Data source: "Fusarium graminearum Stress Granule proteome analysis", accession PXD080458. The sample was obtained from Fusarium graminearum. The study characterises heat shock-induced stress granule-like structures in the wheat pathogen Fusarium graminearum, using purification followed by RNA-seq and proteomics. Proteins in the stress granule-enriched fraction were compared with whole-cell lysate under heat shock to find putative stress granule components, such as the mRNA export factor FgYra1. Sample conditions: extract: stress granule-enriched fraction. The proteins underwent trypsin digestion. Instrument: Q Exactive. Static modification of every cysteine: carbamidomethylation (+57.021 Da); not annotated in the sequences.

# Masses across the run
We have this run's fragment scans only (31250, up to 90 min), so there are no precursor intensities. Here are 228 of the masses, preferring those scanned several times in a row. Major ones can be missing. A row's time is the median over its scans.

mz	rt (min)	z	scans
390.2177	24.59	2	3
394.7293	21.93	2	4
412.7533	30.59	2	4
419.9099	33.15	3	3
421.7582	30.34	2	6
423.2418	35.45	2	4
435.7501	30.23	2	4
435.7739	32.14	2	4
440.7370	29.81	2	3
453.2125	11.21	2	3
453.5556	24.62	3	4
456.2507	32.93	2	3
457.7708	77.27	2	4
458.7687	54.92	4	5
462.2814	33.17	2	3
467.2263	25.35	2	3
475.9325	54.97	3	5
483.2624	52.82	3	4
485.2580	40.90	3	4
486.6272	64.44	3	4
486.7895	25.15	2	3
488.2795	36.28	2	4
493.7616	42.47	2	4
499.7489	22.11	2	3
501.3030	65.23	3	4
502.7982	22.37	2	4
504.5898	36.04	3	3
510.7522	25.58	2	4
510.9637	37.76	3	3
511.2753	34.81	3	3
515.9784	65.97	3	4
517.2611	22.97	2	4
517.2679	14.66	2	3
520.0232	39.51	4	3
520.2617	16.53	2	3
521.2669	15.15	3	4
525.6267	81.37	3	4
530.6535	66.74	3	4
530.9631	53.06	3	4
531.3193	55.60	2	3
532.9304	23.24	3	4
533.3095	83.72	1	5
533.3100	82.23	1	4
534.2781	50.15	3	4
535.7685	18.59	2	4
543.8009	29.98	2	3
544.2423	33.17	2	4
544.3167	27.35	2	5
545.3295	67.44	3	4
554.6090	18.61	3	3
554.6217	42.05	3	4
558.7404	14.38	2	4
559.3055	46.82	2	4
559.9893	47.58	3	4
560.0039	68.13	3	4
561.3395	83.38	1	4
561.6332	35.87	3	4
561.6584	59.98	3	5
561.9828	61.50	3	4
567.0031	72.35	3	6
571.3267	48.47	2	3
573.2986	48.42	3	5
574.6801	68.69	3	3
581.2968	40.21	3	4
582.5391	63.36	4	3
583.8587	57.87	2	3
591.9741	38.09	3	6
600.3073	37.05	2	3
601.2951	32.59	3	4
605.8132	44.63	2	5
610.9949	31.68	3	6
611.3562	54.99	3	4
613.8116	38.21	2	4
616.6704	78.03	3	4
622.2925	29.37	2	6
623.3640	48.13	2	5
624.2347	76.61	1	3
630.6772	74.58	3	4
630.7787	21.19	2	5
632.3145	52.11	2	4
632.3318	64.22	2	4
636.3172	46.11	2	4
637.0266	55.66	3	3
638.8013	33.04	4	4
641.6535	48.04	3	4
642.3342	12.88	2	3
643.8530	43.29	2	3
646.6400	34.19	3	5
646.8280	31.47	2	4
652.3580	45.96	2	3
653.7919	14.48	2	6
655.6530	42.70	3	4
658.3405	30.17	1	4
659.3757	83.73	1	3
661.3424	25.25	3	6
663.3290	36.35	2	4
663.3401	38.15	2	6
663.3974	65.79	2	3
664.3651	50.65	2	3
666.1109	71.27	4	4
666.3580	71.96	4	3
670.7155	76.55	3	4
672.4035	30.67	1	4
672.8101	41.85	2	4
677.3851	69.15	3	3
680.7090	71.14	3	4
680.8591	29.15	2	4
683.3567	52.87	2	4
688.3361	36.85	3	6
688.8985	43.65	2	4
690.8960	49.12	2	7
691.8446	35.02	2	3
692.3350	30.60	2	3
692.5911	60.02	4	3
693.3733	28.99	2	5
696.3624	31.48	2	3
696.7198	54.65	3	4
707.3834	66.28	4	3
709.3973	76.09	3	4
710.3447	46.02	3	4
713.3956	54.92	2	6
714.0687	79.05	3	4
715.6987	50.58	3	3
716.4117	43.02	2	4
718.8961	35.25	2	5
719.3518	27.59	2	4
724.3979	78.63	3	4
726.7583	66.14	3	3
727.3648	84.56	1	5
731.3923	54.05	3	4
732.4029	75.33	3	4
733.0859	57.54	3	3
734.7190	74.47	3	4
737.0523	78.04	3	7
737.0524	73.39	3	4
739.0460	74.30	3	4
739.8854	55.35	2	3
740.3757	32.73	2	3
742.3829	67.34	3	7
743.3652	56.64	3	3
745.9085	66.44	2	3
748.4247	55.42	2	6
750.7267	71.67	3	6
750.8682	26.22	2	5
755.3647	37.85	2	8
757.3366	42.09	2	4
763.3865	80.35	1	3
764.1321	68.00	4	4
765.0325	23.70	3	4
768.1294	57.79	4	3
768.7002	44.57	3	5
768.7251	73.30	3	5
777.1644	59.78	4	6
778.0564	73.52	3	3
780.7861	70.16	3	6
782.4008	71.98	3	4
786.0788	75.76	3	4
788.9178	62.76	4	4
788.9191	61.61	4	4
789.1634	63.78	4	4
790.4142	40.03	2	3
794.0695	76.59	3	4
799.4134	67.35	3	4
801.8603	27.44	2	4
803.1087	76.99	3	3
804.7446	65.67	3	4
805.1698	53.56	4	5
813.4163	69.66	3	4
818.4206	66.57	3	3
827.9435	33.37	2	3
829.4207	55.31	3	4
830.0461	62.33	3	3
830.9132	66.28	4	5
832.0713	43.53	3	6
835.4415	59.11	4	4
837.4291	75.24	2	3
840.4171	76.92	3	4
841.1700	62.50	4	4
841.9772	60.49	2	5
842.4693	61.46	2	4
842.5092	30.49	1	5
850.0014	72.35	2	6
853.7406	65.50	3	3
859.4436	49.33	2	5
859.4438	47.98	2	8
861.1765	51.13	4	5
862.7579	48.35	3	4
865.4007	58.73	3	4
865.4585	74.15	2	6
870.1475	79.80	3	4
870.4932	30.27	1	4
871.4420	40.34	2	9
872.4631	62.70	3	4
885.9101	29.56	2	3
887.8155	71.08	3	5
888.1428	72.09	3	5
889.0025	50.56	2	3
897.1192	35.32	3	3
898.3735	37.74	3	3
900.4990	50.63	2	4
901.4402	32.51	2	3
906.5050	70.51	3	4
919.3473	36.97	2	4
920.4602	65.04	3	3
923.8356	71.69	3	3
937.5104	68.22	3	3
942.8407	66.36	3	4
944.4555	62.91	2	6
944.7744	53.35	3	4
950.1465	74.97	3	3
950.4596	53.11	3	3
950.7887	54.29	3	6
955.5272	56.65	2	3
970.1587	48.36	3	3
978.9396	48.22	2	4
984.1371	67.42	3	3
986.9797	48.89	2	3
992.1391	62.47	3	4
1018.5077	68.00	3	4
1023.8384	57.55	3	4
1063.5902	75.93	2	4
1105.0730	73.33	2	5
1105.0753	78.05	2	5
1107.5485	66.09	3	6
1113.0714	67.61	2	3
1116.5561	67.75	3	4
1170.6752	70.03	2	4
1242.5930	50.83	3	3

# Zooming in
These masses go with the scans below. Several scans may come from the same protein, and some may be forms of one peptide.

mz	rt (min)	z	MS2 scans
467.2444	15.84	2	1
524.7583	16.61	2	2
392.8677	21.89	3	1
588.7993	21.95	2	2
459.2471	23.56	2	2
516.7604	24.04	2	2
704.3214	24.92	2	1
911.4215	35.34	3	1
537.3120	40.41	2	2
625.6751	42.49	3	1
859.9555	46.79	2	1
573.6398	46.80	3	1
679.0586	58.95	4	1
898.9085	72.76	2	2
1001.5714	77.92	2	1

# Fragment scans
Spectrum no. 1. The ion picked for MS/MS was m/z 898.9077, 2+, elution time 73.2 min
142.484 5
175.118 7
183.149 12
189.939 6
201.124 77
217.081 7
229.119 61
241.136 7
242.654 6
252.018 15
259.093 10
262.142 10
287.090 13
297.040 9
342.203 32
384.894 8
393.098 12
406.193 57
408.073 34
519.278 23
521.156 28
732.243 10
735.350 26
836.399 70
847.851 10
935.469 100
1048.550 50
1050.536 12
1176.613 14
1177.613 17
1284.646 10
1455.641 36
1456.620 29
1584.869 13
Rank 1: no reliable match

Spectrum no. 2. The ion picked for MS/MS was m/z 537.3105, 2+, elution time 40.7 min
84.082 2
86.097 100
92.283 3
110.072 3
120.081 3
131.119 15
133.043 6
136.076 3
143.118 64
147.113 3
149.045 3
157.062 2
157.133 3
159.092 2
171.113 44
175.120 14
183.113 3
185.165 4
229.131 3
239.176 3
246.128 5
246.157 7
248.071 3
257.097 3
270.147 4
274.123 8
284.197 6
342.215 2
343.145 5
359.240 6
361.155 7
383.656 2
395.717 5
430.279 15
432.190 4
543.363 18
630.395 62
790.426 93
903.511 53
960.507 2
Rank 1: AVICSLALAR (99%)
Protein: G-patch domain-containing protein (FUG_LOCUS306134, A0A4E9E2M4, Gibberella zeae)
Assigned peaks: 86.097 is Imm-L/I; 133.043 is Imm-C(cam); 143.118 is a2; 171.113 is b2; 175.120 is y1; 229.131 is y2-NH3; 246.128 is internal IC-CO; 246.157 is y2; 248.071 is internal CS; 274.123 is internal IC; 284.197 is b3; 342.215 is y3-NH3; 343.145 is internal ICS-H2O; 359.240 is y3; 361.155 is internal ICS; 395.717 is y7++; 430.279 is y4; 432.190 is internal CSLA; 543.363 is y5; 630.395 is y6; 790.426 is y7; 903.511 is y8

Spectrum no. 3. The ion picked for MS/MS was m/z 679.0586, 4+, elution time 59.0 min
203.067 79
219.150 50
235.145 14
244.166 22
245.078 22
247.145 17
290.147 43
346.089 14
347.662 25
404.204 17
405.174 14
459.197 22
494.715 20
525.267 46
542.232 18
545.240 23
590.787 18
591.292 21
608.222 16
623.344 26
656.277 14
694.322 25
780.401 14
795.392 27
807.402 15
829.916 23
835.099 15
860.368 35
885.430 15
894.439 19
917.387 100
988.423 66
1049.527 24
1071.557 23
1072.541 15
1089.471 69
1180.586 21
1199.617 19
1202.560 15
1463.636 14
Rank 1: SDEPGTTEAHLIEMLTAGGFNHDDR (90%)
Protein: G-patch domain-containing protein (FUG_LOCUS306134, A0A4E9E2M4, Gibberella zeae)
Assigned peaks: 203.067 is b2; 245.078 is internal DE; 290.147 is y2; 405.174 is y3; 459.197 is y8++; 494.715 is y9++; 542.232 is y4; 545.240 is y10++; 656.277 is y5; 860.368 is y7; 917.387 is y8; 988.423 is y9; 1089.471 is y10; 1202.560 is y11

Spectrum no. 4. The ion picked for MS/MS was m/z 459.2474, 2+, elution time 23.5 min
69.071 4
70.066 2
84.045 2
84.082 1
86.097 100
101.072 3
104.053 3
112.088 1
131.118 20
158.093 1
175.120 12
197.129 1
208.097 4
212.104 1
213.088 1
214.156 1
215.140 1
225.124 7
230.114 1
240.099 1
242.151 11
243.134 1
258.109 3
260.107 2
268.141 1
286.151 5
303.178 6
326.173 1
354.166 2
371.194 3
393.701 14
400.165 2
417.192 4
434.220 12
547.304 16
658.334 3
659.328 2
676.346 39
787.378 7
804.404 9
Rank 1: IQEIMQR (99%)
Protein: Large ribosomal subunit protein uL18 C-terminal eukaryotes domain-containing protein (FUG_LOCUS178998, A0A2H3GVD0, Gibberella zeae)
Assigned peaks: 84.045 is Imm-E-H2O; 86.097 is Imm-L/I; 101.072 is Imm-Q; 104.053 is Imm-M; 112.088 is Imm-R-NH3; 158.093 is y1-NH3; 175.120 is y1; 214.156 is a2; 215.140 is internal EI-CO; 225.124 is b2-NH3; 230.114 is internal QE-CO; 240.099 is internal QE-H2O; 242.151 is b2; 243.134 is internal EI; 258.109 is internal QE; 260.107 is internal MQ; 286.151 is y2-NH3; 303.178 is y2; 354.166 is b3-NH3; 371.194 is b3; 393.701 is y6-H2O++; 417.192 is y3-NH3; 434.220 is y3; 547.304 is y4; 658.334 is y5-H2O; 676.346 is y5; 787.378 is y6-NH3; 804.404 is y6

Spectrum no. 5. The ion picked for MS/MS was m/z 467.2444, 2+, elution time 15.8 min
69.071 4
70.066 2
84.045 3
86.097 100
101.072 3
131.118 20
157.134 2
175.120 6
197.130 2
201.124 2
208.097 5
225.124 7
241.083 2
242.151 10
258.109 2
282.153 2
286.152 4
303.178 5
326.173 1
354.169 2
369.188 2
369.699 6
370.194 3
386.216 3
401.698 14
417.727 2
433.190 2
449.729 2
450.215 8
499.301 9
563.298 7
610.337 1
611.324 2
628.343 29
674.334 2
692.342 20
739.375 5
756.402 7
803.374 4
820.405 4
Against scan 4, this peptide measures about 15.99 Da heavier. Shared peaks include that scan's b2, y1 and y2. Moved by the same mass: that scan's y3 to 450.215, y4 to 563.298, y5 to 692.342, y6 to 820.405.
Rank 1: IQEIM(+15.99)QR (99%)
Protein: Large ribosomal subunit protein uL18 C-terminal eukaryotes domain-containing protein (FUG_LOCUS178998, A0A2H3GVD0, Gibberella zeae)
Assigned peaks: 84.045 is Imm-E-H2O; 86.097 is Imm-L/I; 101.072 is Imm-Q; 175.120 is y1; 225.124 is b2-NH3; 242.151 is b2; 258.109 is internal QE; 282.153 is y4++; 286.152 is y2-NH3; 303.178 is y2; 354.169 is b3-NH3; 386.216 is y3-CH4SO; 401.698 is y6-H2O++; 433.190 is y3-NH3; 450.215 is y3; 499.301 is y4-CH4SO; 563.298 is y4; 628.343 is y5-CH4SO; 674.334 is y5-H2O; 692.342 is y5; 756.402 is y6-CH4SO; 803.374 is y6-NH3; 820.405 is y6

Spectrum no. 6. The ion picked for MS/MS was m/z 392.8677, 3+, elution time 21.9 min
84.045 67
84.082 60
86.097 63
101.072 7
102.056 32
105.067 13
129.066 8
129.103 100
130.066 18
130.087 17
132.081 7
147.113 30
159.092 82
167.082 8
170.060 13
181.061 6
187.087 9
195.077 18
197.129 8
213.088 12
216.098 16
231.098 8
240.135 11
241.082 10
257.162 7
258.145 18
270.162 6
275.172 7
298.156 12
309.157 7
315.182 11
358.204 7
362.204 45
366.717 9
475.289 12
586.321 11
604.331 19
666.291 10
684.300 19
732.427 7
Rank 1: EEWKEISQK (99%)
Protein: Large ribosomal subunit protein uL18 C-terminal eukaryotes domain-containing protein (FUG_LOCUS178998, A0A2H3GVD0, Gibberella zeae)
Assigned peaks: 84.045 is Imm-E-H2O; 84.082 is Imm-K-NH3; 86.097 is Imm-L/I; 101.072 is Imm-Q; 102.056 is a1; 129.103 is y1-H2O; 130.087 is y1-NH3; 147.113 is y1; 159.092 is Imm-W; 216.098 is internal SQ; 231.098 is a2; 241.082 is b2-H2O; 257.162 is y2-H2O; 258.145 is y2-NH3; 275.172 is y2; 315.182 is internal WK; 358.204 is y6-NH3++; 362.204 is y3; 366.717 is y6++; 475.289 is y4; 586.321 is y5-H2O; 604.331 is y5; 684.300 is b5-H2O; 732.427 is y6

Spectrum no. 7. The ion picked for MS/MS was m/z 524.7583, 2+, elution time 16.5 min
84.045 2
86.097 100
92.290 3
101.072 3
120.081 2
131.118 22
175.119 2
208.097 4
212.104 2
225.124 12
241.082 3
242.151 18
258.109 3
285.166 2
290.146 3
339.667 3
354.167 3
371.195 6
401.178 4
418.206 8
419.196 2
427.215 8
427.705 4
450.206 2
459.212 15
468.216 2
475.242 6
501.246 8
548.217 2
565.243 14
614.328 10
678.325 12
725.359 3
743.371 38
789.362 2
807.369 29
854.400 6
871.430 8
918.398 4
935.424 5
Relative to scan 5, this peptide measures about 115.03 Da heavier. Recurring here: scan 5's b2. Shifted by that mass, divided by the ion's charge: scan 5's y1 to 290.146 (y2 here), y2 to 418.206 (y3 here), y3 to 565.243 (y4 here), y4 to 678.325 (y5 here), y4++ to 339.667 (y5++ here).
Rank 1: IQEIM(+15.99)QRD (99%)
Protein: Large ribosomal subunit protein uL18 C-terminal eukaryotes domain-containing protein (FUG_LOCUS178998, A0A2H3GVD0, Gibberella zeae)
Assigned peaks: 84.045 is Imm-E-H2O; 86.097 is Imm-L/I; 101.072 is Imm-Q; 225.124 is b2-NH3; 242.151 is b2; 258.109 is internal QE; 285.166 is internal QR; 290.146 is y2; 339.667 is y5++; 354.167 is b3-NH3; 371.195 is b3; 401.178 is y3-NH3; 418.206 is y3; 459.212 is y7-H2O++; 468.216 is y7++; 501.246 is y4-CH4SO; 548.217 is y4-NH3; 565.243 is y4; 614.328 is y5-CH4SO; 678.325 is y5; 743.371 is y6-CH4SO; 789.362 is y6-H2O; 807.369 is y6; 871.430 is y7-CH4SO; 918.398 is y7-NH3; 935.424 is y7

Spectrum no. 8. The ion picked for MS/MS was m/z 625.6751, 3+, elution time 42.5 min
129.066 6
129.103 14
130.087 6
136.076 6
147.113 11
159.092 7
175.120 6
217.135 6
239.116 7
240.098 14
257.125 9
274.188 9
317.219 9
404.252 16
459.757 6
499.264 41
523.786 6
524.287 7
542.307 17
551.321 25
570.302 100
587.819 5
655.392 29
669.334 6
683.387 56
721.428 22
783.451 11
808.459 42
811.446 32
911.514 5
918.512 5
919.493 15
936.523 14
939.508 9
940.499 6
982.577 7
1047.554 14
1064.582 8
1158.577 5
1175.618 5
Rank 1: RAAAEALQQQSGIFSGLK (99%)
Protein: G-patch domain-containing protein (FUG_LOCUS306134, A0A4E9E2M4, Gibberella zeae)
Assigned peaks: 129.103 is y1-H2O; 130.087 is y1-NH3; 147.113 is y1; 257.125 is internal QQ; 317.219 is y3; 404.252 is y4; 459.757 is y9-H2O++; 499.264 is b5; 523.786 is y10-H2O++; 524.287 is y10-H2O++ M+1; 542.307 is a6; 551.321 is y5; 570.302 is b6; 587.819 is y11-H2O++; 655.392 is a7; 683.387 is b7; 721.428 is y7; 783.451 is a8; 808.459 is y8; 811.446 is b8; 911.514 is a9; 918.512 is y9-H2O; 919.493 is y9-NH3; 936.523 is y9; 939.508 is b9; 1047.554 is y10-NH3; 1064.582 is y10; 1175.618 is y11-NH3

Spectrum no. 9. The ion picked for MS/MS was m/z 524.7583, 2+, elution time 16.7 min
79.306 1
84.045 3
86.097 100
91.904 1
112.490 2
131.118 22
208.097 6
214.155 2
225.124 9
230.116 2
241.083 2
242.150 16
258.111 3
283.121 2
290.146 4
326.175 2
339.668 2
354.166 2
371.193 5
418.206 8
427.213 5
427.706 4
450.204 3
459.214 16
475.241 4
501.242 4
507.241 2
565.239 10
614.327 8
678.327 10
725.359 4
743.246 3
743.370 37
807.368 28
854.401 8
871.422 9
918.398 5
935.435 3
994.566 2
The same precursor as scan 7 and at about the same time. The peaks in common include scan 7's b3, y2, y3, y4, y5, y5++, y6 and y7.
Rank 1: IQEIM(+15.99)QRD (99%)
Protein: Large ribosomal subunit protein uL18 C-terminal eukaryotes domain-containing protein (FUG_LOCUS178998, A0A2H3GVD0, Gibberella zeae)
Assigned peaks: 84.045 is Imm-E-H2O; 86.097 is Imm-L/I; 214.155 is a2; 225.124 is b2-NH3; 230.116 is internal QE-CO; 242.150 is b2; 258.111 is internal QE; 283.121 is y4++; 290.146 is y2; 339.668 is y5++; 354.166 is b3-NH3; 371.193 is b3; 418.206 is y3; 459.214 is y7-H2O++; 501.242 is y4-CH4SO; 565.239 is y4; 614.327 is y5-CH4SO; 678.327 is y5; 743.370 is y6-CH4SO; 807.368 is y6; 918.398 is y7-NH3; 935.435 is y7

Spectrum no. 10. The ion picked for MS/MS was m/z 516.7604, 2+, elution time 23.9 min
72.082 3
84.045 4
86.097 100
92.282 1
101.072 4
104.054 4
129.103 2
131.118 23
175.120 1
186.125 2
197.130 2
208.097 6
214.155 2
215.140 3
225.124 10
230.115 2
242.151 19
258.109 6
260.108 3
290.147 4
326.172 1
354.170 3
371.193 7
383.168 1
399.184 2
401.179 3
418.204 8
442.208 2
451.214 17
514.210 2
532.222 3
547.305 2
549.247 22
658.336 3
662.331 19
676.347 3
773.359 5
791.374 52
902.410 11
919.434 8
Against scan 7, the neutral mass is about 16.00 Da lighter. Shared peaks include that scan's b2, b3, y2 and y3. Moved by the same mass: scan 7's y4 to 549.247, y5 to 662.331, y6 to 791.374, y7 to 919.434.
Rank 1: IQEIMQRD (99%)
Protein: Large ribosomal subunit protein uL18 C-terminal eukaryotes domain-containing protein (FUG_LOCUS178998, A0A2H3GVD0, Gibberella zeae)
Assigned peaks: 84.045 is Imm-E-H2O; 86.097 is Imm-L/I; 101.072 is Imm-Q; 104.054 is Imm-M; 214.155 is a2; 225.124 is b2-NH3; 230.115 is internal QE-CO; 242.151 is b2; 258.109 is internal QE; 260.108 is internal MQ; 290.147 is y2; 354.170 is b3-NH3; 371.193 is b3; 401.179 is y3-NH3; 418.204 is y3; 451.214 is y7-H2O++; 532.222 is y4-NH3; 549.247 is y4; 662.331 is y5; 773.359 is y6-H2O; 791.374 is y6; 902.410 is y7-NH3; 919.434 is y7

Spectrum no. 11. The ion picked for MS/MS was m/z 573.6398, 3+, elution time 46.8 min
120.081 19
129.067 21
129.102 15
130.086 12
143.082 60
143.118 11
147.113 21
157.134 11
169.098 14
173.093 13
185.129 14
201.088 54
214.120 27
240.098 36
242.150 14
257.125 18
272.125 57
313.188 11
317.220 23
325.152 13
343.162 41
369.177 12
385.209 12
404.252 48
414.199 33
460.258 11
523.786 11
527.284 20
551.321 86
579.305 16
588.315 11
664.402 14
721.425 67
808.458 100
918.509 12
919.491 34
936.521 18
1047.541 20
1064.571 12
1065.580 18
Against scan 8, this peptide measures about 156.11 Da lighter. The peaks in common include that scan's y1, y3, y4, y5, y7, y8, y9 and y10. Shifted by that mass: scan 8's b5 to 343.162 (b4 here), b6 to 414.199 (b5 here), b7 to 527.284 (b6 here).
Rank 1: AAAEALQQQSGIFSGLK (99%)
Protein: G-patch domain-containing protein (FUG_LOCUS306134, A0A4E9E2M4, Gibberella zeae)
Assigned peaks: 120.081 is Imm-F; 129.102 is y1-H2O; 130.086 is y1-NH3; 143.082 is b2; 147.113 is y1; 157.134 is internal AL-CO; 173.093 is internal AE-CO; 185.129 is internal AL; 201.088 is internal AE; 214.120 is b3; 242.150 is internal LQ; 257.125 is internal QQ; 272.125 is internal AAE; 313.188 is internal ALQ; 317.220 is y3; 325.152 is b4-H2O; 343.162 is b4; 385.209 is internal AEAL; 404.252 is y4; 414.199 is b5; 523.786 is y10-H2O++; 527.284 is b6; 551.321 is y5; 664.402 is y6; 721.425 is y7; 808.458 is y8; 918.509 is y9-H2O; 919.491 is y9-NH3; 936.521 is y9; 1047.541 is y10-NH3; 1064.571 is y10

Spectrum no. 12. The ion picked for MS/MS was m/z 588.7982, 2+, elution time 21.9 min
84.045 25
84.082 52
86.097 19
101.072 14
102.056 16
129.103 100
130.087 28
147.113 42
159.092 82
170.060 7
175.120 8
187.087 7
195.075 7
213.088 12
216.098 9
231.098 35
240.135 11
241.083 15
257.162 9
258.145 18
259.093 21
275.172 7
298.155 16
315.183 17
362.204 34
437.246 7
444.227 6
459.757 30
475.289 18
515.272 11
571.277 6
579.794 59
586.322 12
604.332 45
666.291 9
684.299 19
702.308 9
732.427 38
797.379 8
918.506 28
Same neutral mass as scan 6, at another charge and at about the same time. The peaks in common include scan 6's y1, y2, y3, y4, y5 and y6.
Rank 1: EEWKEISQK (99%)
Protein: Large ribosomal subunit protein uL18 C-terminal eukaryotes domain-containing protein (FUG_LOCUS178998, A0A2H3GVD0, Gibberella zeae)
Assigned peaks: 84.045 is Imm-E-H2O; 84.082 is Imm-K-NH3; 86.097 is Imm-L/I; 101.072 is Imm-Q; 102.056 is a1; 129.103 is y1-H2O; 130.087 is y1-NH3; 147.113 is y1; 159.092 is Imm-W; 216.098 is internal SQ; 231.098 is a2; 241.083 is b2-H2O; 257.162 is y2-H2O; 258.145 is y2-NH3; 259.093 is b2; 275.172 is y2; 315.183 is internal WK; 362.204 is y3; 444.227 is internal EWK; 459.757 is y7++; 475.289 is y4; 515.272 is y8-H2O++; 579.794 is p-H2O++; 586.322 is y5-H2O; 604.332 is y5; 684.299 is b5-H2O; 702.308 is b5; 732.427 is y6; 797.379 is b6-H2O; 918.506 is y7

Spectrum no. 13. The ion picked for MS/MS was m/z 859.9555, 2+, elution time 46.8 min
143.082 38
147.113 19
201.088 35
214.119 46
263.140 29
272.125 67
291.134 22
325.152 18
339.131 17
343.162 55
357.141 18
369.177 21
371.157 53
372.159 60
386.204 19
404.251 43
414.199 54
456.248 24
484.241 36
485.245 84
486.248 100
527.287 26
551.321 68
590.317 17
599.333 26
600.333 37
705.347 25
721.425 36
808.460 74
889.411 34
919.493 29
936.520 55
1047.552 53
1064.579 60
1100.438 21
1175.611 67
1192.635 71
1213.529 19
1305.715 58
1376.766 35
The same neutral mass as scan 11, at another charge and at about the same time. The peaks in common include that scan's b6, y1, y4, y5, y7, y8, y9 and y10.
Rank 1: AAAEALQQQSGIFSGLK (99%)
Protein: G-patch domain-containing protein (FUG_LOCUS306134, A0A4E9E2M4, Gibberella zeae)
Assigned peaks: 143.082 is b2; 147.113 is y1; 201.088 is internal AE; 214.119 is b3; 272.125 is internal AAE; 325.152 is b4-H2O; 343.162 is b4; 386.204 is a5; 404.251 is y4; 414.199 is b5; 527.287 is b6; 551.321 is y5; 721.425 is y7; 808.460 is y8; 919.493 is y9-NH3; 936.520 is y9; 1047.552 is y10-NH3; 1064.579 is y10; 1175.611 is y11-NH3; 1192.635 is y11; 1305.715 is y12; 1376.766 is y13

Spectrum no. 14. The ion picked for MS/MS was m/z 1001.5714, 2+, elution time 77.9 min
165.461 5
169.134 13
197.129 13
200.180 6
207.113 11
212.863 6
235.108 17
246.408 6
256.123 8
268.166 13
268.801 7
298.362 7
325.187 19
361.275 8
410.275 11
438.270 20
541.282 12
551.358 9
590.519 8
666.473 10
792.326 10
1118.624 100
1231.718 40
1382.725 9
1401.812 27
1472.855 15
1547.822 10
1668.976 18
Rank 1: SFVPVAGIIPFVTVSEALR (90%)
Protein: Mitochondrial export translocase Oxa2 (FUG_LOCUS474714, A0A2H3HCW6, Gibberella zeae)
Assigned peaks: 169.134 is internal VP-CO; 197.129 is internal VP; 207.113 is a2; 235.108 is b2; 268.166 is internal PVA; 325.187 is internal PVAG; 438.270 is internal PVAGI; 551.358 is internal PVAGII; 1118.624 is y10; 1231.718 is y11; 1401.812 is y13; 1472.855 is y14; 1668.976 is y16

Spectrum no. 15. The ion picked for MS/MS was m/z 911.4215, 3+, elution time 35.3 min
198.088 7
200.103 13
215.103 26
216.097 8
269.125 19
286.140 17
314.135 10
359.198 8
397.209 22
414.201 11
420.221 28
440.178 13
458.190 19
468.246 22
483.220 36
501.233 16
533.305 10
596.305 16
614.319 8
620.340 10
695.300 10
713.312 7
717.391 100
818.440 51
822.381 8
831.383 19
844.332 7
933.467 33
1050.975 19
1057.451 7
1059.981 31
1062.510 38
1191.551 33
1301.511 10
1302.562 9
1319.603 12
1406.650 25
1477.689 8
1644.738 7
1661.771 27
Rank 1: DVAQSIPTDGSPSASQEEDTPSLGTSR (99%)
Protein: G-patch domain-containing protein (FUG_LOCUS306134, A0A4E9E2M4, Gibberella zeae)
Assigned peaks: 198.088 is internal QS-H2O; 200.103 is internal AQ; 215.103 is b2; 216.097 is internal QS; 286.140 is b3; 314.135 is internal PTD; 359.198 is y7++; 414.201 is b4; 420.221 is y4; 458.190 is internal PTDGS; 483.220 is b5-H2O; 501.233 is b5; 533.305 is y5; 596.305 is b6-H2O; 614.319 is b6; 620.340 is y6; 717.391 is y7; 818.440 is y8; 822.381 is y16-H2O++; 831.383 is y16++; 933.467 is y9; 1050.975 is y21-H2O++; 1059.981 is y21++; 1062.510 is y10; 1191.551 is y11; 1319.603 is y12; 1406.650 is y13; 1477.689 is y14; 1644.738 is y16-NH3; 1661.771 is y16

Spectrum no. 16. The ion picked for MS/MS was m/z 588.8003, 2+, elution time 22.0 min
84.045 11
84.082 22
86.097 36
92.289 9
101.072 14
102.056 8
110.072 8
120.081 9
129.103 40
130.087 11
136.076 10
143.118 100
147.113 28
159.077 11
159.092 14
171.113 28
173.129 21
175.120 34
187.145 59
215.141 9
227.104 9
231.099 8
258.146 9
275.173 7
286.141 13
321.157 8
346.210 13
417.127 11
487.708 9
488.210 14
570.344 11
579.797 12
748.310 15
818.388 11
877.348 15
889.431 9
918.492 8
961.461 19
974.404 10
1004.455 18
The same precursor as scan 12 and at about the same time. Recurring here: that scan's y1, y2 and y7.
Rank 1: EEWKEISQK (90%)
Protein: Large ribosomal subunit protein uL18 C-terminal eukaryotes domain-containing protein (FUG_LOCUS178998, A0A2H3GVD0, Gibberella zeae)
Assigned peaks: 84.045 is Imm-E-H2O; 84.082 is Imm-K-NH3; 86.097 is Imm-L/I; 101.072 is Imm-Q; 102.056 is a1; 129.103 is y1-H2O; 130.087 is y1-NH3; 147.113 is y1; 159.092 is Imm-W; 231.099 is a2; 258.146 is y2-NH3; 275.173 is y2; 579.797 is p-H2O++; 918.492 is y7

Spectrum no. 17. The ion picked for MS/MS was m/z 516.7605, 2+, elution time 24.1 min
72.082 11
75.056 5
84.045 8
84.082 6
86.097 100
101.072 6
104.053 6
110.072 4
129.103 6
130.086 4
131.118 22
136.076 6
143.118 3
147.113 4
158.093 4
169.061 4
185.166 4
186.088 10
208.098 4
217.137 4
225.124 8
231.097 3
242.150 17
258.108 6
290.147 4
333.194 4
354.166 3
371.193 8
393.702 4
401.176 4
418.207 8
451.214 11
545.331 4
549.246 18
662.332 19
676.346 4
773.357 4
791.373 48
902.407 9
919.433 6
Same precursor as scan 10 and at about the same time. Shared peaks include that scan's b2, b3, y2, y3, y4, y5, y6 and y7.
Rank 1: IQEIMQRD (99%)
Protein: Large ribosomal subunit protein uL18 C-terminal eukaryotes domain-containing protein (FUG_LOCUS178998, A0A2H3GVD0, Gibberella zeae)
Assigned peaks: 84.045 is Imm-E-H2O; 86.097 is Imm-L/I; 101.072 is Imm-Q; 104.053 is Imm-M; 225.124 is b2-NH3; 242.150 is b2; 258.108 is internal QE; 290.147 is y2; 354.166 is b3-NH3; 371.193 is b3; 401.176 is y3-NH3; 418.207 is y3; 451.214 is y7-H2O++; 549.246 is y4; 662.332 is y5; 773.357 is y6-H2O; 791.373 is y6; 902.407 is y7-NH3; 919.433 is y7

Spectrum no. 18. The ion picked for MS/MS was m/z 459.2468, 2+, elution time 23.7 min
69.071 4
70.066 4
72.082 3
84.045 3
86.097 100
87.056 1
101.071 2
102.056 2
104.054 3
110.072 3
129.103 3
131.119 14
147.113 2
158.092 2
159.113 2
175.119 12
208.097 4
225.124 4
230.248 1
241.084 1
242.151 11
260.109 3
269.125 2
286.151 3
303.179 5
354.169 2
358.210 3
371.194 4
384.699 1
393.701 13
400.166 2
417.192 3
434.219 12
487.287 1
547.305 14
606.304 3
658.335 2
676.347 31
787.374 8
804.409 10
The same precursor as scan 4 and at about the same time. Recurring here: that scan's b2, b3, y1, y2, y3, y4, y5 and y6.
Rank 1: IQEIMQR (99%)
Protein: Large ribosomal subunit protein uL18 C-terminal eukaryotes domain-containing protein (FUG_LOCUS178998, A0A2H3GVD0, Gibberella zeae)
Assigned peaks: 84.045 is Imm-E-H2O; 86.097 is Imm-L/I; 101.071 is Imm-Q; 102.056 is Imm-E; 104.054 is Imm-M; 158.092 is y1-NH3; 175.119 is y1; 225.124 is b2-NH3; 242.151 is b2; 260.109 is internal MQ; 286.151 is y2-NH3; 303.179 is y2; 354.169 is b3-NH3; 371.194 is b3; 393.701 is y6-H2O++; 417.192 is y3-NH3; 434.219 is y3; 547.305 is y4; 658.335 is y5-H2O; 676.347 is y5; 787.374 is y6-NH3; 804.409 is y6

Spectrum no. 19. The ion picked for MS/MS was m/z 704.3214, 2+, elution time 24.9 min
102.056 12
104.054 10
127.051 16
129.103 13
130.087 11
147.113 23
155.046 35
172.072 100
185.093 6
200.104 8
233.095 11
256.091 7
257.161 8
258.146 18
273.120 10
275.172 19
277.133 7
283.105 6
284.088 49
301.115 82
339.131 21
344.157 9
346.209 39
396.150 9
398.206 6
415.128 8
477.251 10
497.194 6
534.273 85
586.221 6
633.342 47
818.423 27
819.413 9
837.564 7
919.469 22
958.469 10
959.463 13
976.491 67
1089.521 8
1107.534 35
Rank 1: GNEMGTNAVGMAQK (99%)
Protein: G-patch domain-containing protein (FUG_LOCUS306134, A0A4E9E2M4, Gibberella zeae)
Assigned peaks: 102.056 is Imm-E; 104.054 is Imm-M; 129.103 is y1-H2O; 130.087 is y1-NH3; 147.113 is y1; 155.046 is b2-NH3; 172.072 is b2; 200.104 is internal AQ; 257.161 is y2-H2O; 258.146 is y2-NH3; 273.120 is a3; 275.172 is y2; 283.105 is b3-H2O; 284.088 is b3-NH3; 301.115 is b3; 344.157 is internal GTNA; 346.209 is y3; 415.128 is b4-NH3; 477.251 is y4; 534.273 is y5; 633.342 is y6; 818.423 is y8; 919.469 is y9; 959.463 is y10-NH3; 976.491 is y10; 1089.521 is y11-H2O; 1107.534 is y11

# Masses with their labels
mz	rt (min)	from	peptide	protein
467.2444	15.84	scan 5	IQEIM(+15.99)QR	Large ribosomal subunit protein uL18 C-terminal eukaryotes domain-containing protein (A0A2H3GVD0)
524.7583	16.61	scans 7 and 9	IQEIM(+15.99)QRD	Large ribosomal subunit protein uL18 C-terminal eukaryotes domain-containing protein (A0A2H3GVD0)
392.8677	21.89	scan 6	EEWKEISQK	Large ribosomal subunit protein uL18 C-terminal eukaryotes domain-containing protein (A0A2H3GVD0)
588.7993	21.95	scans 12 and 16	EEWKEISQK	Large ribosomal subunit protein uL18 C-terminal eukaryotes domain-containing protein (A0A2H3GVD0)
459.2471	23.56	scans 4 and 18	IQEIMQR	Large ribosomal subunit protein uL18 C-terminal eukaryotes domain-containing protein (A0A2H3GVD0)
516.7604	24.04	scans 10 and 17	IQEIMQRD	Large ribosomal subunit protein uL18 C-terminal eukaryotes domain-containing protein (A0A2H3GVD0)
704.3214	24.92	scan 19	GNEMGTNAVGMAQK	G-patch domain-containing protein (A0A4E9E2M4)
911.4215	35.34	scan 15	DVAQSIPTDGSPSASQEEDTPSLGTSR	G-patch domain-containing protein (A0A4E9E2M4)
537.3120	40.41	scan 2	AVICSLALAR	G-patch domain-containing protein (A0A4E9E2M4)
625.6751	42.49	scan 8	RAAAEALQQQSGIFSGLK	G-patch domain-containing protein (A0A4E9E2M4)
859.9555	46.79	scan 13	AAAEALQQQSGIFSGLK	G-patch domain-containing protein (A0A4E9E2M4)
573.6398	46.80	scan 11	AAAEALQQQSGIFSGLK	G-patch domain-containing protein (A0A4E9E2M4)
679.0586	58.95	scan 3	SDEPGTTEAHLIEMLTAGGFNHDDR	G-patch domain-containing protein (A0A4E9E2M4)
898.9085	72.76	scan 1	unknown	-
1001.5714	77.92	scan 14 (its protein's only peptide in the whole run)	SFVPVAGIIPFVTVSEALR	Mitochondrial export translocase Oxa2 (A0A2H3HCW6) (rests on one peptide)

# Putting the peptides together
- Scans 2, 3, 8, 11, 13, 15 and 19: 6 peptides of G-patch domain-containing protein (FUG_LOCUS306134, A0A4E9E2M4, Gibberella zeae). These scans cover residues 996-1022, 1058-1075, 1077-1101, 1112-1121 and 1128-1141 of its 1188 residues.
- Scans 4, 5, 6, 7, 9, 10, 12, 16, 17 and 18: 3 peptides of Large ribosomal subunit protein uL18 C-terminal eukaryotes domain-containing protein (FUG_LOCUS178998, A0A2H3GVD0, Gibberella zeae). These scans cover residues 267-275 and 294-301 of its 301 residues.